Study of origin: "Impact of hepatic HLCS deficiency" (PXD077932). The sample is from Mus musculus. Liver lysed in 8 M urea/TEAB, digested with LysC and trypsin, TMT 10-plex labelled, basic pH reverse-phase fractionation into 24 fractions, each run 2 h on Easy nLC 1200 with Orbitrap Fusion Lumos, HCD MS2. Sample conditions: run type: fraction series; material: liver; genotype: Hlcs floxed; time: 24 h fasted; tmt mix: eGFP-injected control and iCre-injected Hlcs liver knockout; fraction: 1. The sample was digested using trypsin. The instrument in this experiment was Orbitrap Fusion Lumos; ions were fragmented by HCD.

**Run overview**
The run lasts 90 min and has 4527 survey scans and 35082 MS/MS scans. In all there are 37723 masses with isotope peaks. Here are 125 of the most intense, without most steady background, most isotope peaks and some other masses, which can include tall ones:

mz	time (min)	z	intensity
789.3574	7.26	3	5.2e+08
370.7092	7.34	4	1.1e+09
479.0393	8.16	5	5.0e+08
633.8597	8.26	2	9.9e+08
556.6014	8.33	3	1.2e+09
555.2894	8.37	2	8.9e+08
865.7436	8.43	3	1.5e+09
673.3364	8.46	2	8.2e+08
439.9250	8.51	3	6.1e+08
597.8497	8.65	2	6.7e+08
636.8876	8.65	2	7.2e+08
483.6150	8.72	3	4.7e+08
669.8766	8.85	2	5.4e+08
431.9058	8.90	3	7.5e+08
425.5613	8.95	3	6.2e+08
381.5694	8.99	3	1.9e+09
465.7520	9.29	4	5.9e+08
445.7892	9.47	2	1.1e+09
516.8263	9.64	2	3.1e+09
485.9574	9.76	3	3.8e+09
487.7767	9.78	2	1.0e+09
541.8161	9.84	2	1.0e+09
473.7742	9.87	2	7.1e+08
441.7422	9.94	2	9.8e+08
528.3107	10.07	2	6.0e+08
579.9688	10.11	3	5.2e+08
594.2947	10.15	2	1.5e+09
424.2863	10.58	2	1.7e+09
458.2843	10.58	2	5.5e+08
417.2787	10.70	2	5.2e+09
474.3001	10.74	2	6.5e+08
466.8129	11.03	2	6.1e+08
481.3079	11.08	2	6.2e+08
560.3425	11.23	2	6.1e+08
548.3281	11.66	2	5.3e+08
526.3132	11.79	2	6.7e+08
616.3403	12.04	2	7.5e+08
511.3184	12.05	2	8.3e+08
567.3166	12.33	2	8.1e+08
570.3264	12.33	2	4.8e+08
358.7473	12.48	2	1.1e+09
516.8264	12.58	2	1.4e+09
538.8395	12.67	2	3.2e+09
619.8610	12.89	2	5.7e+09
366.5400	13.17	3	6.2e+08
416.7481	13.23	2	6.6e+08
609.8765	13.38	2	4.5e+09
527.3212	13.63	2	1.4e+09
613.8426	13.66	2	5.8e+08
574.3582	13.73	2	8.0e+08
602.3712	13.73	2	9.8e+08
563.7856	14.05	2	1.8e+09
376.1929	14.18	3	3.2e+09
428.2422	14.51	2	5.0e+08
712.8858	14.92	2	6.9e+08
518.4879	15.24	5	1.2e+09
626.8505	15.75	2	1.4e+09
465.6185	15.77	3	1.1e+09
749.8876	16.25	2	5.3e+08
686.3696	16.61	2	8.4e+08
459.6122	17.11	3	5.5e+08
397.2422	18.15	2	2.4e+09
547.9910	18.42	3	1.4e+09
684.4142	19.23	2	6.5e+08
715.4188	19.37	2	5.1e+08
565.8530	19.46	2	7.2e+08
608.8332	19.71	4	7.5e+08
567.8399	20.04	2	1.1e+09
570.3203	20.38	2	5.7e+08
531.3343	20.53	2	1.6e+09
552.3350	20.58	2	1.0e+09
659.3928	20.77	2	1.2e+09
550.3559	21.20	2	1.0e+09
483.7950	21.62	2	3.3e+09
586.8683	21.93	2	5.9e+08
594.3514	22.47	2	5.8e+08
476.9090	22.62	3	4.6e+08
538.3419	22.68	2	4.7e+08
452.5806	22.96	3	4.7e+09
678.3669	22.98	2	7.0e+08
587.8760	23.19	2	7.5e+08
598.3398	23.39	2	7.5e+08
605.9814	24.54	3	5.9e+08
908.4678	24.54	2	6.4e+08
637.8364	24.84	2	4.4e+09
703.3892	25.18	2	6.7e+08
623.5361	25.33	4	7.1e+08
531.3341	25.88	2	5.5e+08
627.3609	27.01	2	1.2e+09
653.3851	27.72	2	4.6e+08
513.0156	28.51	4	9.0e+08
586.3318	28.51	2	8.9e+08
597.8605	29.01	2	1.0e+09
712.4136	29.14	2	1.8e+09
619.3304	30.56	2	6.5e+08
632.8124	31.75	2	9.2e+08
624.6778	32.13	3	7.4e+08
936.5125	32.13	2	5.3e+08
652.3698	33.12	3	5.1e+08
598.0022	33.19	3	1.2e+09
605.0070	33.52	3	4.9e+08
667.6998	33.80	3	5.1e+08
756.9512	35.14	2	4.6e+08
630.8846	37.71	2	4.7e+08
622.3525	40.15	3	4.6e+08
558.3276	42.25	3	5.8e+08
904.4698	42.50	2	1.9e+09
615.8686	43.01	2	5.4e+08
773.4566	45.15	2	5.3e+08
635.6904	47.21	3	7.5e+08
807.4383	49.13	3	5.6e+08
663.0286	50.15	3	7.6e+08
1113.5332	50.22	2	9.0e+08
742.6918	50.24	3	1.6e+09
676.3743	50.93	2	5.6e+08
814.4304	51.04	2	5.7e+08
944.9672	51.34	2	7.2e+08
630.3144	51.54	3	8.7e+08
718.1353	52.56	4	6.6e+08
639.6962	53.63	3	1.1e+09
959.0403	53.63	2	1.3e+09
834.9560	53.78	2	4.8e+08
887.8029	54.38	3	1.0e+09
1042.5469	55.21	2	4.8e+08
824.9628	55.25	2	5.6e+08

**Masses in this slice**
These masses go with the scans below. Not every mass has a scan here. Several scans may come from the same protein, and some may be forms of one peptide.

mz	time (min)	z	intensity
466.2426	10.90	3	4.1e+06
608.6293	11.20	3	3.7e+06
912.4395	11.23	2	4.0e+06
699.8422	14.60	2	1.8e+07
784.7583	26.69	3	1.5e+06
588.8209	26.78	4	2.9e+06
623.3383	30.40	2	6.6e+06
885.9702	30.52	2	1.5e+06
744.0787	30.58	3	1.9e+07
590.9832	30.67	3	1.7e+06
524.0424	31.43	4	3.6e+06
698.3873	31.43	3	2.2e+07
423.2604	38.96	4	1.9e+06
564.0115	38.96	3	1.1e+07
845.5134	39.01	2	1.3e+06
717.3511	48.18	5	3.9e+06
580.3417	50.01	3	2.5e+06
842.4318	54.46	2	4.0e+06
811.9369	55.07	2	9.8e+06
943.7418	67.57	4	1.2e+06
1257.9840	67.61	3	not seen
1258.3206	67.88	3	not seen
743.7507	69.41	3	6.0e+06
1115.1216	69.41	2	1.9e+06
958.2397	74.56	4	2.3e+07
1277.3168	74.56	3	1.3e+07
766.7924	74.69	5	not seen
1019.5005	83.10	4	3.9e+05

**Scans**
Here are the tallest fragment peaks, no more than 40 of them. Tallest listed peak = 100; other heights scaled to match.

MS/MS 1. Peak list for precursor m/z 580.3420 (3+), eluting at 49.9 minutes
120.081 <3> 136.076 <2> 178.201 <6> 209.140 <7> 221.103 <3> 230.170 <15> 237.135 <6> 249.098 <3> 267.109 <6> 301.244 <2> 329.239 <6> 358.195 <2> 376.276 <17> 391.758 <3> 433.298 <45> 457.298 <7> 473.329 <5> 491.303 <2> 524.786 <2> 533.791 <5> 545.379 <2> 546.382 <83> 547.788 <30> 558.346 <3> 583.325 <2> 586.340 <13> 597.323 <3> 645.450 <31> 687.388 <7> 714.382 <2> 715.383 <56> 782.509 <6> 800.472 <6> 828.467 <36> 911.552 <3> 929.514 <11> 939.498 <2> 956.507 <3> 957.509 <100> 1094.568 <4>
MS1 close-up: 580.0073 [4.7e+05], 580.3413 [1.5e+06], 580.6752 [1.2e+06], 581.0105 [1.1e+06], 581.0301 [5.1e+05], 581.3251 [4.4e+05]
Rank 1: (+229.16)-VQEEIEHVIGK(+229.16) 99%
Interpreted peaks: 209.140 -> int. HV-CO, 230.170 -> intact tag, 237.135 -> int. HV, 249.098 -> int. EH-H2O, 267.109 -> int. EH, 301.244 -> a1, 329.239 -> b1, 376.276 -> y1, 391.758 -> y5^2+, 433.298 -> y2, 457.298 -> b2, 546.382 -> y3, 547.788 -> b7^2+, 558.346 -> a3, 586.340 -> b3, 597.323 -> b8^2+, 645.450 -> y4, 687.388 -> a4, 715.383 -> b4, 782.509 -> y5, 800.472 -> a5, 828.467 -> b5, 911.552 -> y6, 929.514 -> a6, 939.498 -> b6-H2O, 957.509 -> b6, 1094.568 -> b7

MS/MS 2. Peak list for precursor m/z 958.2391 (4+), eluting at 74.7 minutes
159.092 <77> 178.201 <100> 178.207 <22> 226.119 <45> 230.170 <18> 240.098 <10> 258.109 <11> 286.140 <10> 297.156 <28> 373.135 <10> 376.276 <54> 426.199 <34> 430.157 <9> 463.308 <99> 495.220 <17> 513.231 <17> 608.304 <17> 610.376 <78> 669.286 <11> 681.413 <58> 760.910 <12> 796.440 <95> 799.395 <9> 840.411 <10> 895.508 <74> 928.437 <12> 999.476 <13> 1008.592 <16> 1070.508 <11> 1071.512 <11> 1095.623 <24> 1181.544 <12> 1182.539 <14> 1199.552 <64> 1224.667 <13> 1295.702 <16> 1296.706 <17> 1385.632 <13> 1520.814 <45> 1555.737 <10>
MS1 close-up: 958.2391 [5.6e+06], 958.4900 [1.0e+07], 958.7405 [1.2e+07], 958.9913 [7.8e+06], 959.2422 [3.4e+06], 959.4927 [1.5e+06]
Rank 1: LGGDNTQLEAAEWLGLLGDEQVPQAESIVDAFSK(+229.16) 99%
Interpreted peaks: 159.092 -> Imm-W, 226.119 -> int. PQ, 230.170 -> intact tag, 240.098 -> int. EQ-H2O, 258.109 -> int. EQ, 286.140 -> int. LGD, 297.156 -> int. PQA, 373.135 -> int. DEQ, 376.276 -> y1, 426.199 -> int. PQAE, 430.157 -> int. GDEQ, 463.308 -> y2, 513.231 -> int. PQAES, 610.376 -> y3, 669.286 -> b7-NH3, 681.413 -> y4, 760.910 -> y12^2+, 796.440 -> y5, 799.395 -> b8, 895.508 -> y6, 928.437 -> b9, 999.476 -> b10, 1008.592 -> y7, 1070.508 -> b11, 1071.512 -> b11 isotope, 1095.623 -> y8, 1181.544 -> b12-H2O, 1182.539 -> b12-H2O isotope, 1199.552 -> b12, 1224.667 -> y9, 1295.702 -> y10, 1296.706 -> y10 isotope, 1385.632 -> b13, 1520.814 -> y12, 1555.737 -> b15

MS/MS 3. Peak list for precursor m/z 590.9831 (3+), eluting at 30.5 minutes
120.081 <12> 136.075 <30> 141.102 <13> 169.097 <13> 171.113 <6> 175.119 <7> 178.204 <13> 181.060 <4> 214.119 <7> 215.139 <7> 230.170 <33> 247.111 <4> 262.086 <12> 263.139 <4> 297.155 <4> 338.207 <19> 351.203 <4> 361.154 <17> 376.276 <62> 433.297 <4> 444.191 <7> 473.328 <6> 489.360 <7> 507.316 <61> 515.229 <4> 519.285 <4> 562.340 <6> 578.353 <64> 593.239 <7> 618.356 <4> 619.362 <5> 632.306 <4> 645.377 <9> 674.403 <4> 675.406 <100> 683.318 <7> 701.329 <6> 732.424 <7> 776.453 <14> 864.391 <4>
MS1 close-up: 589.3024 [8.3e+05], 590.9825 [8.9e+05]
Rank 1: VNM(+15.99)VTASYITPAMK(+229.16) 99%
Interpreted peaks: 136.075 -> Imm-Y, 141.102 -> int. PA-CO, 169.097 -> int. PA, 214.119 -> b2, 215.139 -> int. IT, 230.170 -> intact tag, 247.111 -> int. M(+15.99)V, 262.086 -> int. NM(+15.99), 297.155 -> b3-CH4SO, 338.207 -> y4^2+, 361.154 -> b3, 376.276 -> y1, 507.316 -> y2, 578.353 -> y3, 632.306 -> b6, 675.406 -> y4, 701.329 -> b7-H2O, 776.453 -> y5, 864.391 -> b8-H2O

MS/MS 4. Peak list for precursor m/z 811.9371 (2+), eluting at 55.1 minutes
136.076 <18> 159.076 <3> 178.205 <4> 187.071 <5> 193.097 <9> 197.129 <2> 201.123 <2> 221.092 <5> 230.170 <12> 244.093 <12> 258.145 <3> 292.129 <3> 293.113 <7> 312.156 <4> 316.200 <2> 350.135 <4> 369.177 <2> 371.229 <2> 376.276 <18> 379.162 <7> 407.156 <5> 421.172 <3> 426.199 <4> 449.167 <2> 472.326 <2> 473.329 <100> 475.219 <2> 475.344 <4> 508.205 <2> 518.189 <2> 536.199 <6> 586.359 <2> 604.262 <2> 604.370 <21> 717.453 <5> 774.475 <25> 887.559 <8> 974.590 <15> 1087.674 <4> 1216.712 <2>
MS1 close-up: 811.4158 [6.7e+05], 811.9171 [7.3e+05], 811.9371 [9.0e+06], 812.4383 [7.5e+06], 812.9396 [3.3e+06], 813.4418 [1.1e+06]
Rank 1: DAGYEISLGLMPK(+229.16) 99%
Interpreted peaks: 136.076 -> Imm-Y, 159.076 -> a2, 187.071 -> b2, 193.097 -> int. GY-CO, 201.123 -> int. IS, 221.092 -> int. GY, 230.170 -> intact tag, 244.093 -> b3, 258.145 -> int. SLG, 292.129 -> int. AGY, 293.113 -> int. YE, 350.135 -> int. GYE, 371.229 -> int. ISLG, 376.276 -> y1, 379.162 -> a4, 407.156 -> b4, 421.172 -> int. AGYE, 473.329 -> y2, 508.205 -> a5, 518.189 -> b5-H2O, 536.199 -> b5, 586.359 -> y3-H2O, 604.370 -> y3, 717.453 -> y4, 774.475 -> y5, 887.559 -> y6, 974.590 -> y7, 1087.674 -> y8, 1216.712 -> y9

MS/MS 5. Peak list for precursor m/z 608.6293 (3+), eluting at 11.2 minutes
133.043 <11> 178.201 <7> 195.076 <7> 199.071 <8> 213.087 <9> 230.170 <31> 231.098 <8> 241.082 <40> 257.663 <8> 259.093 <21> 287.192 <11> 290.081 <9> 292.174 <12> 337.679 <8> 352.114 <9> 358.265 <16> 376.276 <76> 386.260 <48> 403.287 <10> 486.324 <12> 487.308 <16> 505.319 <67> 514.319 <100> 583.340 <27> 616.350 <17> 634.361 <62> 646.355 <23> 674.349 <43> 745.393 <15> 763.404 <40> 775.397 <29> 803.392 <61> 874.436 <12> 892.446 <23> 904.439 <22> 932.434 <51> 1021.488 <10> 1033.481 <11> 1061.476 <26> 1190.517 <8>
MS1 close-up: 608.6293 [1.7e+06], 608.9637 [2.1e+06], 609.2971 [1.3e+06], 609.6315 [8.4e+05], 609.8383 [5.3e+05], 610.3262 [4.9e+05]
Rank 1: (+229.16)-GVQC(+57.02)EEEEEEK(+229.16) 99%
Interpreted peaks: 133.043 -> Imm-C(cam), 230.170 -> intact tag, 231.098 -> int. EE-CO, 241.082 -> int. EE-H2O, 259.093 -> int. EE, 287.192 -> b1, 290.081 -> int. C(+57.02)E, 358.265 -> a2, 376.276 -> y1, 386.260 -> b2, 486.324 -> a3, 487.308 -> y2-H2O, 505.319 -> y2, 514.319 -> b3, 616.350 -> y3-H2O, 634.361 -> y3, 646.355 -> a4, 674.349 -> b4, 745.393 -> y4-H2O, 763.404 -> y4, 775.397 -> a5, 803.392 -> b5, 874.436 -> y5-H2O, 892.446 -> y5, 904.439 -> a6, 932.434 -> b6, 1021.488 -> y6, 1033.481 -> a7, 1061.476 -> b7, 1190.517 -> b8

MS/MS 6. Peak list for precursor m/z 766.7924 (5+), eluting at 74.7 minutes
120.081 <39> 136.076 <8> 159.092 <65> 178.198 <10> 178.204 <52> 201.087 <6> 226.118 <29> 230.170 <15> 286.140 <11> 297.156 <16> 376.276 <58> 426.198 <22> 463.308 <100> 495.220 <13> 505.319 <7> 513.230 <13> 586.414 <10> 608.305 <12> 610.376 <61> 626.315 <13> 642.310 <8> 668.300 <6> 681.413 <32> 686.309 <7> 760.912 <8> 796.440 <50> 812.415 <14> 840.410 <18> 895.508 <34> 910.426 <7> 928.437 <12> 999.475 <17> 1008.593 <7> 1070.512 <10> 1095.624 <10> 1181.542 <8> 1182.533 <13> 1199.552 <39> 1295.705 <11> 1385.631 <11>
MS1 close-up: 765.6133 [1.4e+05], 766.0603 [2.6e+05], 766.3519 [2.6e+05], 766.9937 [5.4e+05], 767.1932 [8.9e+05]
The same neutral mass as scan 2, in a different charge state and at about the same time. The peaks in common include that scan's y3, y4, y5, y6, y7, y8, y10 and y12^2+.
Rank 1: LGGDNTQLEAAEWLGLLGDEQVPQAESIVDAFSK(+229.16) 90%
Interpreted peaks: 120.081 -> Imm-F, 159.092 -> Imm-W, 201.087 -> int. EA, 226.118 -> int. PQ, 230.170 -> intact tag, 286.140 -> int. LGD, 297.156 -> int. PQA, 376.276 -> y1, 426.198 -> int. PQAE, 463.308 -> y2, 513.230 -> int. PQAES, 610.376 -> y3, 626.315 -> int. PQAESI, 668.300 -> b7-H2O, 681.413 -> y4, 686.309 -> b7, 760.912 -> y12^2+, 796.440 -> y5, 895.508 -> y6, 910.426 -> b9-H2O, 928.437 -> b9, 999.475 -> b10, 1008.593 -> y7, 1070.512 -> b11, 1095.624 -> y8, 1181.542 -> b12-H2O, 1182.533 -> b12-NH3, 1199.552 -> b12, 1295.705 -> y10, 1385.631 -> b13

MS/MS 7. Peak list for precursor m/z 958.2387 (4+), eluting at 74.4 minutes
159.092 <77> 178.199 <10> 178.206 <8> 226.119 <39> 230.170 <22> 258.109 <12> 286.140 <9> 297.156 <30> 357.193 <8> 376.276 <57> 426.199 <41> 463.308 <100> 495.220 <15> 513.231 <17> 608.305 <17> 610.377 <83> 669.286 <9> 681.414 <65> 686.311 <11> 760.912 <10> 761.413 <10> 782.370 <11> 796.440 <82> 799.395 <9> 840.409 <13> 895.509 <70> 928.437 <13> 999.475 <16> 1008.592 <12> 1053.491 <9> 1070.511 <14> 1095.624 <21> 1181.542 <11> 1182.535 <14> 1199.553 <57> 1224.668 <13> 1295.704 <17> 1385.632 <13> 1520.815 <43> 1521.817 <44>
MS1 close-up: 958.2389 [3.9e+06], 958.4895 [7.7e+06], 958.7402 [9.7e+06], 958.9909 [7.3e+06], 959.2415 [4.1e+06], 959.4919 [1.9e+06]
The same neutral mass as scan 6, at another charge and at about the same time. Recurring here: scan 6's y3, y4, y5, y6, y7, y8, y10 and y12^2+.
Rank 1: LGGDNTQLEAAEWLGLLGDEQVPQAESIVDAFSK(+229.16) 99%
Interpreted peaks: 159.092 -> Imm-W, 226.119 -> int. PQ, 230.170 -> intact tag, 258.109 -> int. EQ, 286.140 -> int. LGD, 297.156 -> int. PQA, 357.193 -> int. WLG, 376.276 -> y1, 426.199 -> int. PQAE, 463.308 -> y2, 513.231 -> int. PQAES, 610.377 -> y3, 669.286 -> b7-NH3, 681.414 -> y4, 686.311 -> b7, 760.912 -> y12^2+, 761.413 -> y12^2+ isotope, 782.370 -> b8-NH3, 796.440 -> y5, 799.395 -> b8, 895.509 -> y6, 928.437 -> b9, 999.475 -> b10, 1008.592 -> y7, 1053.491 -> b11-NH3, 1070.511 -> b11, 1095.624 -> y8, 1181.542 -> b12-H2O, 1182.535 -> b12-NH3, 1199.553 -> b12, 1224.668 -> y9, 1295.704 -> y10, 1385.632 -> b13, 1520.815 -> y12, 1521.817 -> y12 isotope

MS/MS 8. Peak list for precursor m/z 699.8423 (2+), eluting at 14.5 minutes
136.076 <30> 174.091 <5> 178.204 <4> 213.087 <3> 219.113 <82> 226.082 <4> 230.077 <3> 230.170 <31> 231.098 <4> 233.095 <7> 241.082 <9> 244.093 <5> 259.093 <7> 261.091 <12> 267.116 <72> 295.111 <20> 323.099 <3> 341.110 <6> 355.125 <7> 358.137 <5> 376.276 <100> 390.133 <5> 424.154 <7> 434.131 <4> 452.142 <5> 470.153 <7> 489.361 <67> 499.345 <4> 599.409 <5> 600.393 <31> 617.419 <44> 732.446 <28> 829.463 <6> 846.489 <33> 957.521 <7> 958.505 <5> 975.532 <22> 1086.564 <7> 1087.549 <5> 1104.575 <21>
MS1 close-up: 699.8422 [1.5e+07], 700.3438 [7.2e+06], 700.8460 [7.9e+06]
Rank 1: YMEENDQLK(+229.16) 99%
Interpreted peaks: 136.076 -> Imm-Y, 226.082 -> int. EN-H2O, 230.077 -> int. ND, 230.170 -> intact tag, 231.098 -> int. EE-CO, 233.095 -> int. ME-CO, 241.082 -> int. EE-H2O, 244.093 -> int. EN, 259.093 -> int. EE, 261.091 -> int. ME, 267.116 -> a2, 295.111 -> b2, 358.137 -> int. NDQ, 376.276 -> y1, 390.133 -> int. MEE, 424.154 -> b3, 489.361 -> y2, 599.409 -> y3-H2O, 600.393 -> y3-NH3, 617.419 -> y3, 732.446 -> y4, 829.463 -> y5-NH3, 846.489 -> y5, 957.521 -> y6-H2O, 958.505 -> y6-NH3, 975.532 -> y6, 1086.564 -> y7-H2O, 1087.549 -> y7-NH3, 1104.575 -> y7

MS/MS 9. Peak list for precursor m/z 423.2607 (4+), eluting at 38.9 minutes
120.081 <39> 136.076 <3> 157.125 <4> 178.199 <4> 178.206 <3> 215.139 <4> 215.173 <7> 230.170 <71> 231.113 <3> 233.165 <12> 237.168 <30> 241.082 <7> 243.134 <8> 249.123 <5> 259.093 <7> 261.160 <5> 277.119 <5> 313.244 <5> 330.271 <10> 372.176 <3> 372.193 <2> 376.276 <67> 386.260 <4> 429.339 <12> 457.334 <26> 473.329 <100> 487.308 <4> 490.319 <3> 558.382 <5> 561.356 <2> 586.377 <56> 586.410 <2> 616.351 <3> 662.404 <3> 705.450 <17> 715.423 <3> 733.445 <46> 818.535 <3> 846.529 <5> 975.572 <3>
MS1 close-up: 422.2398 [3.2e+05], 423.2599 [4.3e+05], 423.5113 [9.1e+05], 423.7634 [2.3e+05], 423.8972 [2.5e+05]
Rank 1: (+229.16)-C(+57.02)K(+229.16)PIFVQIAR 55%; else none of these 45%
Interpreted peaks: 120.081 -> Imm-F, 230.170 -> intact tag, 586.377 -> y5, 733.445 -> y6, 846.529 -> y7

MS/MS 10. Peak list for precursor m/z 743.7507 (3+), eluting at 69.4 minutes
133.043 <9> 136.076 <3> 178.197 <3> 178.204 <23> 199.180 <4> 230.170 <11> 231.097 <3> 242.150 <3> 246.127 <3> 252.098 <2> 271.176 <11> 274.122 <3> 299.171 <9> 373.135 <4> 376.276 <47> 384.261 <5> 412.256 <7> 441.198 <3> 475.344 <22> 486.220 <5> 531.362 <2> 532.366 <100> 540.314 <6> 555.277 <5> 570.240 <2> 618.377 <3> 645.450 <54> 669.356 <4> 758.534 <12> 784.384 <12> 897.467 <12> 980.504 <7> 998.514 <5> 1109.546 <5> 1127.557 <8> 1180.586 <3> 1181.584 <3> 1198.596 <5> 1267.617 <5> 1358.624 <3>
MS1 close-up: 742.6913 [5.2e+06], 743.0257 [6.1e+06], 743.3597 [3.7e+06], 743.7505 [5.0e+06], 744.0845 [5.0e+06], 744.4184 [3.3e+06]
Rank 1: AGGILQEDITEAC(+57.02)LILGVK(+229.16) 99%
Interpreted peaks: 133.043 -> Imm-C(cam), 230.170 -> intact tag, 231.097 -> int. TE, 242.150 -> int. LQ, 246.127 -> int. C(+57.02)L-CO, 271.176 -> a4, 274.122 -> int. C(+57.02)L, 299.171 -> b4, 373.135 -> int. QED, 376.276 -> y1, 384.261 -> a5, 412.256 -> b5, 475.344 -> y2, 486.220 -> int. LQED, 532.366 -> y3, 540.314 -> b6, 645.450 -> y4, 669.356 -> b7, 758.534 -> y5, 784.384 -> b8, 897.467 -> b9, 980.504 -> b10-H2O, 998.514 -> b10, 1109.546 -> b11-H2O, 1127.557 -> b11, 1180.586 -> b12-H2O, 1181.584 -> b12-H2O isotope, 1198.596 -> b12, 1358.624 -> b13

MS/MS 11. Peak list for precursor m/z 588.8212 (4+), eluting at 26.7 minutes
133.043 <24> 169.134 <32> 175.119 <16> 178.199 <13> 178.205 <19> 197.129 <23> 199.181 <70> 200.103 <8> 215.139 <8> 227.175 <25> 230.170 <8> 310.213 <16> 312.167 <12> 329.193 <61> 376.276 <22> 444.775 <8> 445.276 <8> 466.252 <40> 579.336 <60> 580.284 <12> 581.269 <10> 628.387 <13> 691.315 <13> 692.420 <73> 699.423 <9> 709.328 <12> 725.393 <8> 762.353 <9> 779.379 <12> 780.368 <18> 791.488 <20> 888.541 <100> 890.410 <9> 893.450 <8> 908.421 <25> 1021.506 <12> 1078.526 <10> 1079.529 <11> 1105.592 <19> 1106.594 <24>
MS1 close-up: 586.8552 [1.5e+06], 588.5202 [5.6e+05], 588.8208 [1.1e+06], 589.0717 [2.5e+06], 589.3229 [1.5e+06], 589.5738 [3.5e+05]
Rank 1: ILEATAHAQAQLGC(+57.02)PVIIHPGR 90%
Interpreted peaks: 133.043 -> Imm-C(cam), 169.134 -> int. PV-CO, 175.119 -> y1, 197.129 -> int. PV, 199.181 -> a2, 200.103 -> int. AQ, 227.175 -> b2, 310.213 -> int. PVI, 312.167 -> y3-NH3, 329.193 -> y3, 444.775 -> y8^2+, 445.276 -> y8^2+ isotope, 466.252 -> y4, 579.336 -> y5, 692.420 -> y6, 791.488 -> y7, 888.541 -> y8, 1105.592 -> y10, 1106.594 -> y10 isotope

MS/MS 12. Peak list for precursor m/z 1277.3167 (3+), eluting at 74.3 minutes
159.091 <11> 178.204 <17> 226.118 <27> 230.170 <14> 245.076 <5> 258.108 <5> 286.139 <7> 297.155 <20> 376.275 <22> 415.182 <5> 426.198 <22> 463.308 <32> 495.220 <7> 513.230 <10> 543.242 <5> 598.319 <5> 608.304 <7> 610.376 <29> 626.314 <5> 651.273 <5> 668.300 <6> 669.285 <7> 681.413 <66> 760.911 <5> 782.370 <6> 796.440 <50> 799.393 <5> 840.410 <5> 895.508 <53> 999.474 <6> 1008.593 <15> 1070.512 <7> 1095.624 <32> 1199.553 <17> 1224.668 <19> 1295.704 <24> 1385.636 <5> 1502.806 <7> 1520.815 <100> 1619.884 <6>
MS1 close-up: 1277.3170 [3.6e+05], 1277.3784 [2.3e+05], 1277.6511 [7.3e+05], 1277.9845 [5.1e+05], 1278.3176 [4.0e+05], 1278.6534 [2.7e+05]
The same neutral mass as scan 2, at another charge and at about the same time. Recurring here: scan 2's y5, y6, y7, y8, y9, y10, y12 and y12^2+.
Rank 1: LGGDNTQLEAAEWLGLLGDEQVPQAESIVDAFSK(+229.16) 99%
Interpreted peaks: 159.091 -> Imm-W, 226.118 -> int. PQ, 230.170 -> intact tag, 245.076 -> int. DE, 258.108 -> int. EQ, 286.139 -> int. LGD, 297.155 -> int. PQA, 376.275 -> y1, 415.182 -> int. LGDE, 426.198 -> int. PQAE, 463.308 -> y2, 513.230 -> int. PQAES, 610.376 -> y3, 626.314 -> int. PQAESI, 668.300 -> b7-H2O, 669.285 -> b7-NH3, 681.413 -> y4, 760.911 -> y12^2+, 782.370 -> b8-NH3, 796.440 -> y5, 799.393 -> b8, 895.508 -> y6, 999.474 -> b10, 1008.593 -> y7, 1070.512 -> b11, 1095.624 -> y8, 1199.553 -> b12, 1224.668 -> y9, 1295.704 -> y10, 1385.636 -> b13, 1502.806 -> y12-H2O, 1520.815 -> y12, 1619.884 -> y13

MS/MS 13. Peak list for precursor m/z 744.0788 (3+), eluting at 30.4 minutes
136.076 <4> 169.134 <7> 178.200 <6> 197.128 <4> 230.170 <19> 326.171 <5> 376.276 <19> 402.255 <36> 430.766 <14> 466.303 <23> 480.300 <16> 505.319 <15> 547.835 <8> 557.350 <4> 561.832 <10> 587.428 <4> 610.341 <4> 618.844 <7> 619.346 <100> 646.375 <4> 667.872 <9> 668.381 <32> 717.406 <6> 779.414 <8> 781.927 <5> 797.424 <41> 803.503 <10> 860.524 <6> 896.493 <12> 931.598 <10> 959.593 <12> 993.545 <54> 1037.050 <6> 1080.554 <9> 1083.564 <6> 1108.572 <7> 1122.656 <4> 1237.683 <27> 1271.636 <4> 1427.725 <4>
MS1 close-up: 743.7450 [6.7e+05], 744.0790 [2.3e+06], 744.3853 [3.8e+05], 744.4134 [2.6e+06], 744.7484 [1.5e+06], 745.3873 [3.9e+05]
Rank 1: (+229.16)-K(+229.16)TDGVYDPVEYEK(+229.16) 99%
Interpreted peaks: 136.076 -> Imm-Y, 169.134 -> int. PV-CO, 197.128 -> int. PV, 230.170 -> intact tag, 326.171 -> int. PVE, 376.276 -> y1, 402.255 -> b3^2+, 430.766 -> b4^2+, 480.300 -> b5^2+, 505.319 -> y2, 561.832 -> b6^2+, 587.428 -> b1, 610.341 -> b7-H2O^2+, 619.346 -> b7^2+, 667.872 -> b8^2+, 668.381 -> y3, 717.406 -> b9^2+, 779.414 -> y4-H2O, 781.927 -> b10^2+, 797.424 -> y4, 803.503 -> b3, 860.524 -> b4, 896.493 -> y5, 931.598 -> a5, 959.593 -> b5, 993.545 -> y6, 1108.572 -> y7, 1122.656 -> b6, 1237.683 -> b7, 1271.636 -> y8, 1427.725 -> y10

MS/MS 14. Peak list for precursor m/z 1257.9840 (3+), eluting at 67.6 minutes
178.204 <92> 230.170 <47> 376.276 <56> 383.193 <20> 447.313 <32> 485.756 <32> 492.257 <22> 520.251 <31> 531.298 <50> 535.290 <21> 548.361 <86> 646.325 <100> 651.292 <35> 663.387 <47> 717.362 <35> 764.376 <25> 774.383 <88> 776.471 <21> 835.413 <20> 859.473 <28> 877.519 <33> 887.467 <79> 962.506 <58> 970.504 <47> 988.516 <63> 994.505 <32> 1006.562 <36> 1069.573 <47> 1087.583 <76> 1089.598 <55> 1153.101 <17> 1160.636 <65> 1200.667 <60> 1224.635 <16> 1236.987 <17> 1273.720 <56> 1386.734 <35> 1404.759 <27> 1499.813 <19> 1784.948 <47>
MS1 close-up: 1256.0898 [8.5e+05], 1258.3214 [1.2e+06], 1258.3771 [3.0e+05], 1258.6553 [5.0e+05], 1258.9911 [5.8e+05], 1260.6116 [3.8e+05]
Rank 1: (+229.16)-SVDDAGITVIGELGLDPGLDHMLAM(+15.99)ETIDTAK(+229.16) 90%; else (+229.16)-SVDDAGITVIGELGLDPGLDHM(+15.99)LAMETIDTAK(+229.16) 5%
The site of the modification is ambiguous.
Interpreted peaks, taking the likeliest candidate: 230.170 -> intact tag, 376.276 -> y1, 383.193 -> int. GLDP, 447.313 -> y2, 520.251 -> int. PGLDH, 531.298 -> b3, 548.361 -> y3, 646.325 -> b4, 651.292 -> int. PGLDHM, 663.387 -> y4, 717.362 -> b5, 774.383 -> b6, 776.471 -> y5, 859.473 -> a7, 877.519 -> y6, 887.467 -> b7, 962.506 -> y16-CH4SO^2+, 970.504 -> b8-H2O, 988.516 -> b8, 994.505 -> y16^2+, 1006.562 -> y7, 1069.573 -> b9-H2O, 1087.583 -> b9, 1089.598 -> y8-CH4SO, 1160.636 -> y9-CH4SO, 1200.667 -> b10, 1224.635 -> y9, 1273.720 -> y10-CH4SO, 1386.734 -> b12, 1404.759 -> y11-CH4SO, 1499.813 -> b13, 1784.948 -> b16

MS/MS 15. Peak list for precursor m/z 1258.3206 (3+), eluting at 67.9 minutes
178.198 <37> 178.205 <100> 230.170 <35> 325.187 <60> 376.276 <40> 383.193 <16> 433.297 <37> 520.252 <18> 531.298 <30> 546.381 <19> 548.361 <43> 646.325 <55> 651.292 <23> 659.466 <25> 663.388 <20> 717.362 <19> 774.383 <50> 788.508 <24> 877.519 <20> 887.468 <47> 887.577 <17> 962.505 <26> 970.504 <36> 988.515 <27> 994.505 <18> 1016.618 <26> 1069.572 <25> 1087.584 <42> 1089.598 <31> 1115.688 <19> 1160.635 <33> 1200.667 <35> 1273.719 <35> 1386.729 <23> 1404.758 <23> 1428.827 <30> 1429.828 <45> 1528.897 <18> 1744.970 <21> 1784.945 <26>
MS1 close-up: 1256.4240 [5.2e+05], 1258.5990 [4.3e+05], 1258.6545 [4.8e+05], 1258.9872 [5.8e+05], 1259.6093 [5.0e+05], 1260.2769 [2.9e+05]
Rank 1: (+229.16)-SVDDAGITVIGELGLDPGLDHMLAM(+15.99)ETIDTAK(+229.16) picked at isotope +1 55%; else (+229.16)-SVDDAGITVIGELGLDPGLDHM(+15.99)LAMETIDTAK(+229.16) picked at isotope +1 30%; else (+229.16)-SVDDAGITVIGELGLDP(+15.99)GLDHMLAMETIDTAK(+229.16) picked at isotope +1 5%
The site of the modification is ambiguous.
Interpreted peaks, taking the likeliest candidate: 230.170 -> intact tag, 376.276 -> y1, 383.193 -> int. GLDP, 520.252 -> int. PGLDH, 531.298 -> b3, 548.361 -> y3, 646.325 -> b4, 651.292 -> int. PGLDHM, 663.388 -> y4, 717.362 -> b5, 774.383 -> b6, 877.519 -> y6, 887.468 -> b7, 962.505 -> y16-CH4SO^2+, 970.504 -> b8-H2O, 988.515 -> b8, 994.505 -> y16^2+, 1069.572 -> b9-H2O, 1087.584 -> b9, 1089.598 -> y8-CH4SO, 1160.635 -> y9-CH4SO, 1200.667 -> b10, 1273.719 -> y10-CH4SO, 1386.729 -> b12, 1404.758 -> y11-CH4SO, 1784.945 -> b16

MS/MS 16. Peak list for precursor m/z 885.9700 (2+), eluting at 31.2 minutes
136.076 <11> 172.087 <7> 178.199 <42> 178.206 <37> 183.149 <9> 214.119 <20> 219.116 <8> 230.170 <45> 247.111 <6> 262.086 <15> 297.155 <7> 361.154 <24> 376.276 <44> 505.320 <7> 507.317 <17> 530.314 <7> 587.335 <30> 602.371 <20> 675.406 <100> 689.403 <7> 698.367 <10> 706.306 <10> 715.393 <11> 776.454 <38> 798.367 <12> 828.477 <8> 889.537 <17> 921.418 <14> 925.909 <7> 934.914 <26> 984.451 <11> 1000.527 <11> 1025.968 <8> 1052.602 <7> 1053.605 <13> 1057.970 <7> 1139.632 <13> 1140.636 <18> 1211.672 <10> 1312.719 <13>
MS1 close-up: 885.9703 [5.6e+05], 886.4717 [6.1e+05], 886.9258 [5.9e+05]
The same neutral mass as scan 3, at another charge. Shared peaks include that scan's b2, b3, y1, y2, y4 and y5.
Rank 1: VNM(+15.99)VTASYITPAMK(+229.16) 99%
Interpreted peaks: 136.076 -> Imm-Y, 214.119 -> b2, 219.116 -> int. M(+15.99)V-CO, 230.170 -> intact tag, 247.111 -> int. M(+15.99)V, 262.086 -> int. NM(+15.99), 297.155 -> b3-CH4SO, 361.154 -> b3, 376.276 -> y1, 507.317 -> y2, 675.406 -> y4, 776.454 -> y5, 889.537 -> y6, 1052.602 -> y7, 1139.632 -> y8, 1140.636 -> y8 isotope

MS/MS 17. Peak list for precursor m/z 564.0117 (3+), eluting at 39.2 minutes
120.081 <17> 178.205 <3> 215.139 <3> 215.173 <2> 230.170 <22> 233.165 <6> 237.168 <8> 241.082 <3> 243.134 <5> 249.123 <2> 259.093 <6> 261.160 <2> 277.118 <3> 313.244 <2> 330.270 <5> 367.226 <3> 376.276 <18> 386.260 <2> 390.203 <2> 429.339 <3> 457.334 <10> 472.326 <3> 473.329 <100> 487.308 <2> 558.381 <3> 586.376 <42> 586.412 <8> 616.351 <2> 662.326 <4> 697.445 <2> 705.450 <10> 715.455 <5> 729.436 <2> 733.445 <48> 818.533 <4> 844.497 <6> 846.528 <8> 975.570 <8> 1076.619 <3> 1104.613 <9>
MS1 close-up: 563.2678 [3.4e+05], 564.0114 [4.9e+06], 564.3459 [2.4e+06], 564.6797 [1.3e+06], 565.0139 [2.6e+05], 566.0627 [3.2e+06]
Rank 1: (+229.16)-C(+57.02)K(+229.16)PIFVQIAR 95%
Interpreted peaks: 120.081 -> Imm-F, 367.226 -> y6^2+, 390.203 -> b1, 487.308 -> y4, 586.376 -> y5, 733.445 -> y6, 846.528 -> y7

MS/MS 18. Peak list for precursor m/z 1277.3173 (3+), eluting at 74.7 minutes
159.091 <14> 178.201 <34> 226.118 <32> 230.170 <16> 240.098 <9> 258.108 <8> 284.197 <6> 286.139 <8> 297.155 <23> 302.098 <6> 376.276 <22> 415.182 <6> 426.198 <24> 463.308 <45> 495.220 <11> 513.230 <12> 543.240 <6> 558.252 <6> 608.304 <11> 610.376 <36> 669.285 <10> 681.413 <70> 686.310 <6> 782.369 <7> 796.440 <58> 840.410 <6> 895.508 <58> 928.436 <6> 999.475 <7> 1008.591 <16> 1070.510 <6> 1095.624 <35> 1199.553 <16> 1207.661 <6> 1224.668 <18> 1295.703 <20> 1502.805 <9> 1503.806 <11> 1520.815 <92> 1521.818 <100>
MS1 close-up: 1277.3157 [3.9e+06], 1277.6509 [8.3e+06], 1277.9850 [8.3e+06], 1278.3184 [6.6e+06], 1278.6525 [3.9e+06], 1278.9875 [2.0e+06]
The same precursor as scan 12 and at about the same time. The peaks in common include that scan's y4, y5, y6, y7, y8, y9, y10 and y12.
Rank 1: LGGDNTQLEAAEWLGLLGDEQVPQAESIVDAFSK(+229.16) 98%
Interpreted peaks: 159.091 -> Imm-W, 226.118 -> int. PQ, 230.170 -> intact tag, 240.098 -> int. EQ-H2O, 258.108 -> int. EQ, 284.197 -> int. LGL, 286.139 -> int. LGD, 297.155 -> int. PQA, 302.098 -> int. GDE, 376.276 -> y1, 415.182 -> int. LGDE, 426.198 -> int. PQAE, 463.308 -> y2, 513.230 -> int. PQAES, 558.252 -> b6, 610.376 -> y3, 669.285 -> b7-NH3, 681.413 -> y4, 686.310 -> b7, 782.369 -> b8-NH3, 796.440 -> y5, 895.508 -> y6, 928.436 -> b9, 999.475 -> b10, 1008.591 -> y7, 1070.510 -> b11, 1095.624 -> y8, 1199.553 -> b12, 1224.668 -> y9, 1295.703 -> y10, 1502.805 -> y12-H2O, 1503.806 -> y12-H2O isotope, 1520.815 -> y12, 1521.818 -> y12 isotope

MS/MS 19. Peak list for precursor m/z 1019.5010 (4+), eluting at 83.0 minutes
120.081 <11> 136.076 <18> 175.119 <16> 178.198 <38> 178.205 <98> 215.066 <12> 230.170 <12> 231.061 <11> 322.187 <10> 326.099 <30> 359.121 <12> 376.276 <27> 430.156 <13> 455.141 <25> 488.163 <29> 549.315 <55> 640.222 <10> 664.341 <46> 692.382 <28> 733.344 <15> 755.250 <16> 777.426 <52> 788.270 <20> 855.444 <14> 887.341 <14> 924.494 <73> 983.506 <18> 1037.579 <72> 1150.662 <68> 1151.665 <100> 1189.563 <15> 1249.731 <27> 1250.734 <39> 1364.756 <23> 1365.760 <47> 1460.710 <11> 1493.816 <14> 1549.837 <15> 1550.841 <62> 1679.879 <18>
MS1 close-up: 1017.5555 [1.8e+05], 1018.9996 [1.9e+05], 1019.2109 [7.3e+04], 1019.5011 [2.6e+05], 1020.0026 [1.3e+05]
Rank 1: (+229.16)-ALYDYQAADDTEISFDPENLITGIEVIDEGWWR picked at isotope +1 55%; else none of these 45%
Interpreted peaks: 120.081 -> Imm-F, 136.076 -> Imm-Y, 175.119 -> y1, 230.170 -> intact tag, 692.382 -> b4, 733.344 -> y5, 855.444 -> b5, 983.506 -> b6, 1189.563 -> y9, 1460.710 -> y12

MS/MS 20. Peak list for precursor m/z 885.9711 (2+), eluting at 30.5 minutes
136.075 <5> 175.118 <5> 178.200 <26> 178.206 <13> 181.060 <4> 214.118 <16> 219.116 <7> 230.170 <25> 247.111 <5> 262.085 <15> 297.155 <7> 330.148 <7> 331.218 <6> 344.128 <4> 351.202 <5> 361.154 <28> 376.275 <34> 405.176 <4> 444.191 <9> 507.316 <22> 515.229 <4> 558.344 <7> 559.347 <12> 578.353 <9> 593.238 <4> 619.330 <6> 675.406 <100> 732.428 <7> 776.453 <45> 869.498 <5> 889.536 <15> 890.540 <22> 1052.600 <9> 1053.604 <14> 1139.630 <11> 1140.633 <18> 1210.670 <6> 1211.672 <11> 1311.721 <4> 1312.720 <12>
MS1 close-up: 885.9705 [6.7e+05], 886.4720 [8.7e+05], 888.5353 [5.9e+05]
The same neutral mass as scan 3, in a different charge state and at about the same time. The peaks in common include that scan's b2, b3, y1, y2, y3, y4 and y5.
Rank 1: VNM(+15.99)VTASYITPAMK(+229.16) 99%
Interpreted peaks: 136.075 -> Imm-Y, 214.118 -> b2, 219.116 -> int. M(+15.99)V-CO, 230.170 -> intact tag, 247.111 -> int. M(+15.99)V, 262.085 -> int. NM(+15.99), 297.155 -> b3-CH4SO, 344.128 -> b3-NH3, 361.154 -> b3, 376.275 -> y1, 507.316 -> y2, 578.353 -> y3, 675.406 -> y4, 776.453 -> y5, 889.536 -> y6, 1052.600 -> y7, 1139.630 -> y8, 1210.670 -> y9, 1311.721 -> y10

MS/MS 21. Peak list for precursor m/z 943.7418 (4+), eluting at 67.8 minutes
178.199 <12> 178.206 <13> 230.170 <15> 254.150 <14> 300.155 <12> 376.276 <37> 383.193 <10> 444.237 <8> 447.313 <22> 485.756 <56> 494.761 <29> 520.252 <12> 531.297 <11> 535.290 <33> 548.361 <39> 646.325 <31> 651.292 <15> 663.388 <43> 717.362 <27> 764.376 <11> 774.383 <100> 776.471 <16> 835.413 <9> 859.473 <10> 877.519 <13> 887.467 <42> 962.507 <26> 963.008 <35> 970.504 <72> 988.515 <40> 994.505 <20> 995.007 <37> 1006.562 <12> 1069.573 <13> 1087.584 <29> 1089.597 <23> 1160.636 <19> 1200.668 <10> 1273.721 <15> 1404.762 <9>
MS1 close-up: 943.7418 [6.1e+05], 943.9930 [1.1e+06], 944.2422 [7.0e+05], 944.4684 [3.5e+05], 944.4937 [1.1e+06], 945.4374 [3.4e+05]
The same neutral mass as scan 14, at another charge and at about the same time. Recurring here: that scan's y1, y2, y3, y4, y5, y6, y7 and y16^2+.
Rank 1: (+229.16)-SVDDAGITVIGELGLDPGLDHMLAM(+15.99)ETIDTAK(+229.16) 55%; else (+229.16)-SVDDAGITVIGELGLDPGLDHM(+15.99)LAMETIDTAK(+229.16) 45%
The site of the modification is ambiguous.
Interpreted peaks, taking the likeliest candidate: 230.170 -> intact tag, 300.155 -> int. IGE, 376.276 -> y1, 383.193 -> int. GLDP, 447.313 -> y2, 520.252 -> int. PGLDH, 531.297 -> b3, 548.361 -> y3, 646.325 -> b4, 651.292 -> int. PGLDHM, 663.388 -> y4, 717.362 -> b5, 774.383 -> b6, 776.471 -> y5, 859.473 -> a7, 877.519 -> y6, 887.467 -> b7, 962.507 -> y25^3+, 970.504 -> b8-H2O, 988.515 -> b8, 994.505 -> y16^2+, 995.007 -> y16^2+ isotope, 1006.562 -> y7, 1069.573 -> b9-H2O, 1087.584 -> b9, 1089.597 -> y8-CH4SO, 1160.636 -> y9-CH4SO, 1200.668 -> b10, 1273.721 -> y10-CH4SO, 1404.762 -> y11-CH4SO

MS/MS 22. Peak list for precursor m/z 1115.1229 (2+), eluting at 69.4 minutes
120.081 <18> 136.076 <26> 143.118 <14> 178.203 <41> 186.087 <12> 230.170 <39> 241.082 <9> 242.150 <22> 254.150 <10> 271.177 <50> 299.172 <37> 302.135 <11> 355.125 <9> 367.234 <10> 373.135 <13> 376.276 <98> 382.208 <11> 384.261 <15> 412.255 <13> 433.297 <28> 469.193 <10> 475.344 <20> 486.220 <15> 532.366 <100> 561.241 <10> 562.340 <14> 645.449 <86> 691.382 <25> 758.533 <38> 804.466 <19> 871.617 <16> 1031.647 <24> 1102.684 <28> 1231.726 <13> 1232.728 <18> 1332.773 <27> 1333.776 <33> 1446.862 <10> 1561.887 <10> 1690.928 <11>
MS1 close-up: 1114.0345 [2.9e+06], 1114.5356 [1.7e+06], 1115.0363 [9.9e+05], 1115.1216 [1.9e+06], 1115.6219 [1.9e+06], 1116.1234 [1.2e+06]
Same neutral mass as scan 10, at another charge and at about the same time. Recurring here: scan 10's b4, b5, y1, y2, y3, y4 and y5.
Rank 1: AGGILQEDITEAC(+57.02)LILGVK(+229.16) 99%
Interpreted peaks: 186.087 -> b3, 230.170 -> intact tag, 242.150 -> int. LQ, 271.177 -> a4, 299.172 -> b4, 302.135 -> int. TEA, 355.125 -> int. QED-H2O, 373.135 -> int. QED, 376.276 -> y1, 384.261 -> a5, 412.255 -> b5, 475.344 -> y2, 486.220 -> int. LQED, 532.366 -> y3, 645.449 -> y4, 758.533 -> y5, 871.617 -> y6, 1031.647 -> y7, 1102.684 -> y8, 1231.726 -> y9, 1232.728 -> y9 isotope, 1332.773 -> y10, 1333.776 -> y10 isotope

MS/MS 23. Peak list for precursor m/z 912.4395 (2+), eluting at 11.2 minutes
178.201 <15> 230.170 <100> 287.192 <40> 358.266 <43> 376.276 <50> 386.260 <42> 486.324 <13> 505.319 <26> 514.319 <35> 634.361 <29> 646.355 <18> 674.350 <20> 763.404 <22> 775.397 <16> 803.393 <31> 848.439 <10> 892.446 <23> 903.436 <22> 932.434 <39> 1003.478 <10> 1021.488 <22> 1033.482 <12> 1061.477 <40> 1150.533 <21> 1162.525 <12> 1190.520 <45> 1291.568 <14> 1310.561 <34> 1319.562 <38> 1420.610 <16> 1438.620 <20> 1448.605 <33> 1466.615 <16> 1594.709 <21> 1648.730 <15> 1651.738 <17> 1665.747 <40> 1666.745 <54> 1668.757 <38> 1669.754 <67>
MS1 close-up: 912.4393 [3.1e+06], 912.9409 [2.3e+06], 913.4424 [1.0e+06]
The same neutral mass as scan 5, in a different charge state and at about the same time. The peaks in common include that scan's b7, b8, y1, y2, y3, y4, y5 and y6.
Rank 1: (+229.16)-GVQC(+57.02)EEEEEEK(+229.16) 99%
Interpreted peaks: 230.170 -> intact tag, 287.192 -> b1, 358.266 -> a2, 376.276 -> y1, 386.260 -> b2, 486.324 -> a3, 505.319 -> y2, 514.319 -> b3, 634.361 -> y3, 646.355 -> a4, 674.350 -> b4, 763.404 -> y4, 775.397 -> a5, 803.393 -> b5, 892.446 -> y5, 903.436 -> prec-H2O^2+, 932.434 -> b6, 1003.478 -> y6-H2O, 1021.488 -> y6, 1033.482 -> a7, 1061.477 -> b7, 1150.533 -> y7, 1162.525 -> a8, 1190.520 -> b8, 1291.568 -> a9, 1310.561 -> y8, 1319.562 -> b9, 1420.610 -> y9-H2O, 1438.620 -> y9, 1448.605 -> b10

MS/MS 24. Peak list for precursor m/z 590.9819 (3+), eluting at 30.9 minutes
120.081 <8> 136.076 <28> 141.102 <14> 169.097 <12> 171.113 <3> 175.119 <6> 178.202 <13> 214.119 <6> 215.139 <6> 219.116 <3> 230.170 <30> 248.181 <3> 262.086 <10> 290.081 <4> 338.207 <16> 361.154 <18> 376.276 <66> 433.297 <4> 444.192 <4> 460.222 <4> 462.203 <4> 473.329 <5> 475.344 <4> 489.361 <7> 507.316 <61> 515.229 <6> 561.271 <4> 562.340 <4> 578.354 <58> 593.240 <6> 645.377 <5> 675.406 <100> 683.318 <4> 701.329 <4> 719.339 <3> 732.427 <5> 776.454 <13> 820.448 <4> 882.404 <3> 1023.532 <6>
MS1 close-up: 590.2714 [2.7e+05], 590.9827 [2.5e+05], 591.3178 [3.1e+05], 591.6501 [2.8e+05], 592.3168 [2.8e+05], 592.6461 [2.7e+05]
The same neutral mass as scan 16, at another charge and at about the same time. The peaks in common include scan 16's b2, b3, y1, y2, y4 and y5.
Rank 1: VNM(+15.99)VTASYITPAMK(+229.16) 99%
Interpreted peaks: 136.076 -> Imm-Y, 141.102 -> int. PA-CO, 169.097 -> int. PA, 214.119 -> b2, 215.139 -> int. IT, 230.170 -> intact tag, 262.086 -> int. NM(+15.99), 338.207 -> y4^2+, 361.154 -> b3, 376.276 -> y1, 460.222 -> b4, 462.203 -> int. NM(+15.99)VT, 507.316 -> y2, 561.271 -> b5, 578.354 -> y3, 675.406 -> y4, 701.329 -> b7-H2O, 719.339 -> b7, 776.454 -> y5, 882.404 -> b8

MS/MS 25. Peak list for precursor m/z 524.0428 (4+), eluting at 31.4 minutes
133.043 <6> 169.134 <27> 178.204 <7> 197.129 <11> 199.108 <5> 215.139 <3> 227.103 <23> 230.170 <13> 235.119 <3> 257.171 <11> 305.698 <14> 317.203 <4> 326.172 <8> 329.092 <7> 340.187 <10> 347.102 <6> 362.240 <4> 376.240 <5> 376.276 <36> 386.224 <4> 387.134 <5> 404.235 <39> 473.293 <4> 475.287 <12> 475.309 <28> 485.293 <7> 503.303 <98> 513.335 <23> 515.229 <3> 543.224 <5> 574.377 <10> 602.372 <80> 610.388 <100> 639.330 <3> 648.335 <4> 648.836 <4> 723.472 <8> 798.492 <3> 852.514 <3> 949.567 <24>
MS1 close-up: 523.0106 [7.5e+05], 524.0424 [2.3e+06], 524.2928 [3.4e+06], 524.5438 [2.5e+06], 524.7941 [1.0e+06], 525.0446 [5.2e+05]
Rank 1: (+229.16)-SSVVPVEGC(+57.02)PELPHK(+229.16) 99%
Interpreted peaks: 133.043 -> Imm-C(cam), 169.134 -> int. VP-CO, 197.129 -> int. VP, 199.108 -> int. PE-CO, 227.103 -> int. PE, 230.170 -> intact tag, 235.119 -> int. PH, 257.171 -> y2^2+, 305.698 -> y3^2+, 317.203 -> b1, 326.172 -> int. PVE, 329.092 -> int. EGC(+57.02)-H2O, 340.187 -> int. PEL, 347.102 -> int. EGC(+57.02), 362.240 -> y4^2+, 376.240 -> a2, 376.276 -> y1, 386.224 -> b2-H2O, 387.134 -> int. C(+57.02)PE, 404.235 -> b2, 475.287 -> y6^2+, 475.309 -> a3, 485.293 -> b3-H2O, 503.303 -> b3, 513.335 -> y2, 543.224 -> int. PVEGC(+57.02), 574.377 -> a4, 602.372 -> b4, 610.388 -> y3, 639.330 -> y9-H2O^2+, 648.335 -> y9^2+, 648.836 -> y9^2+ isotope, 723.472 -> y4, 798.492 -> b6, 852.514 -> y5, 949.567 -> y6

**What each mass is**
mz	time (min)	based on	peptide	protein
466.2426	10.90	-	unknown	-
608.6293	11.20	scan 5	(+229.16)-GVQC(+57.02)EEEEEEK(+229.16)	Gphn
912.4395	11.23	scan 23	(+229.16)-GVQC(+57.02)EEEEEEK(+229.16)	Gphn
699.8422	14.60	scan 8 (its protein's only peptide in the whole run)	YMEENDQLK(+229.16)	Bcap31 (rests on one peptide)
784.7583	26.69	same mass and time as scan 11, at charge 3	ILEATAHAQAQLGC(+57.02)PVIIHPGR	Pter
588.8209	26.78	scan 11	ILEATAHAQAQLGC(+57.02)PVIIHPGR	Pter
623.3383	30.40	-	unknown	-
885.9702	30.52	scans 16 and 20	VNM(+15.99)VTASYITPAMK(+229.16)	Aass
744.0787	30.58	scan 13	(+229.16)-K(+229.16)TDGVYDPVEYEK(+229.16)	Aass
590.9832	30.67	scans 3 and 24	VNM(+15.99)VTASYITPAMK(+229.16)	Aass
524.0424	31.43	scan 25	(+229.16)-SSVVPVEGC(+57.02)PELPHK(+229.16)	Aass
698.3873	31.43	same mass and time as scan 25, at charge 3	(+229.16)-SSVVPVEGC(+57.02)PELPHK(+229.16)	Aass
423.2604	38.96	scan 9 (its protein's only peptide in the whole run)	(+229.16)-C(+57.02)K(+229.16)PIFVQIAR (uncertain)	Herc1, if the peptide is right (rests on one peptide)
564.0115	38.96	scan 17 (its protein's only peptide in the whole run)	(+229.16)-C(+57.02)K(+229.16)PIFVQIAR	Herc1 (rests on one peptide)
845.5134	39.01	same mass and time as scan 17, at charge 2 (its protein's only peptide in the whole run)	(+229.16)-C(+57.02)K(+229.16)PIFVQIAR	Herc1 (rests on one peptide)
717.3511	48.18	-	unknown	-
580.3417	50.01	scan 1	(+229.16)-VQEEIEHVIGK(+229.16)	Cyp2c50 (or a close relative)
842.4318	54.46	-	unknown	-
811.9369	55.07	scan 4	DAGYEISLGLMPK(+229.16)	Aass
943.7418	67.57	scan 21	(+229.16)-SVDDAGITVIGELGLDPGLDHMLAM(+15.99)ETIDTAK(+229.16) (site uncertain)	Aass
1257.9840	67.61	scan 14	(+229.16)-SVDDAGITVIGELGLDPGLDHMLAM(+15.99)ETIDTAK(+229.16) (site uncertain)	Aass
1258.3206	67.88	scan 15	(+229.16)-SVDDAGITVIGELGLDPGLDHMLAM(+15.99)ETIDTAK(+229.16) picked at isotope +1 (site uncertain)	Aass
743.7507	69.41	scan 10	AGGILQEDITEAC(+57.02)LILGVK(+229.16)	Aass
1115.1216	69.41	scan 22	AGGILQEDITEAC(+57.02)LILGVK(+229.16)	Aass
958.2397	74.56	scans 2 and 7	LGGDNTQLEAAEWLGLLGDEQVPQAESIVDAFSK(+229.16)	Aass
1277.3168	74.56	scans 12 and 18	LGGDNTQLEAAEWLGLLGDEQVPQAESIVDAFSK(+229.16)	Aass
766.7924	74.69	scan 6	LGGDNTQLEAAEWLGLLGDEQVPQAESIVDAFSK(+229.16)	Aass
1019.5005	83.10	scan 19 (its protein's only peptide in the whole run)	(+229.16)-ALYDYQAADDTEISFDPENLITGIEVIDEGWWR picked at isotope +1 (uncertain)	Dbnl, if the peptide is right (rests on one peptide)

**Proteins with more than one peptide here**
- Scans 2, 3, 4, 6, 7, 10, 12, 13, 14, 15, 16, 18, 20, 21, 22, 24 and 25: 7 peptides of Alpha-aminoadipic semialdehyde synthase, mitochondrial (Aass, Q99K67). These scans cover residues 75-93, 200-212, 274-286, 334-348, 571-584, 589-620 and 787-820 of its 926 residues.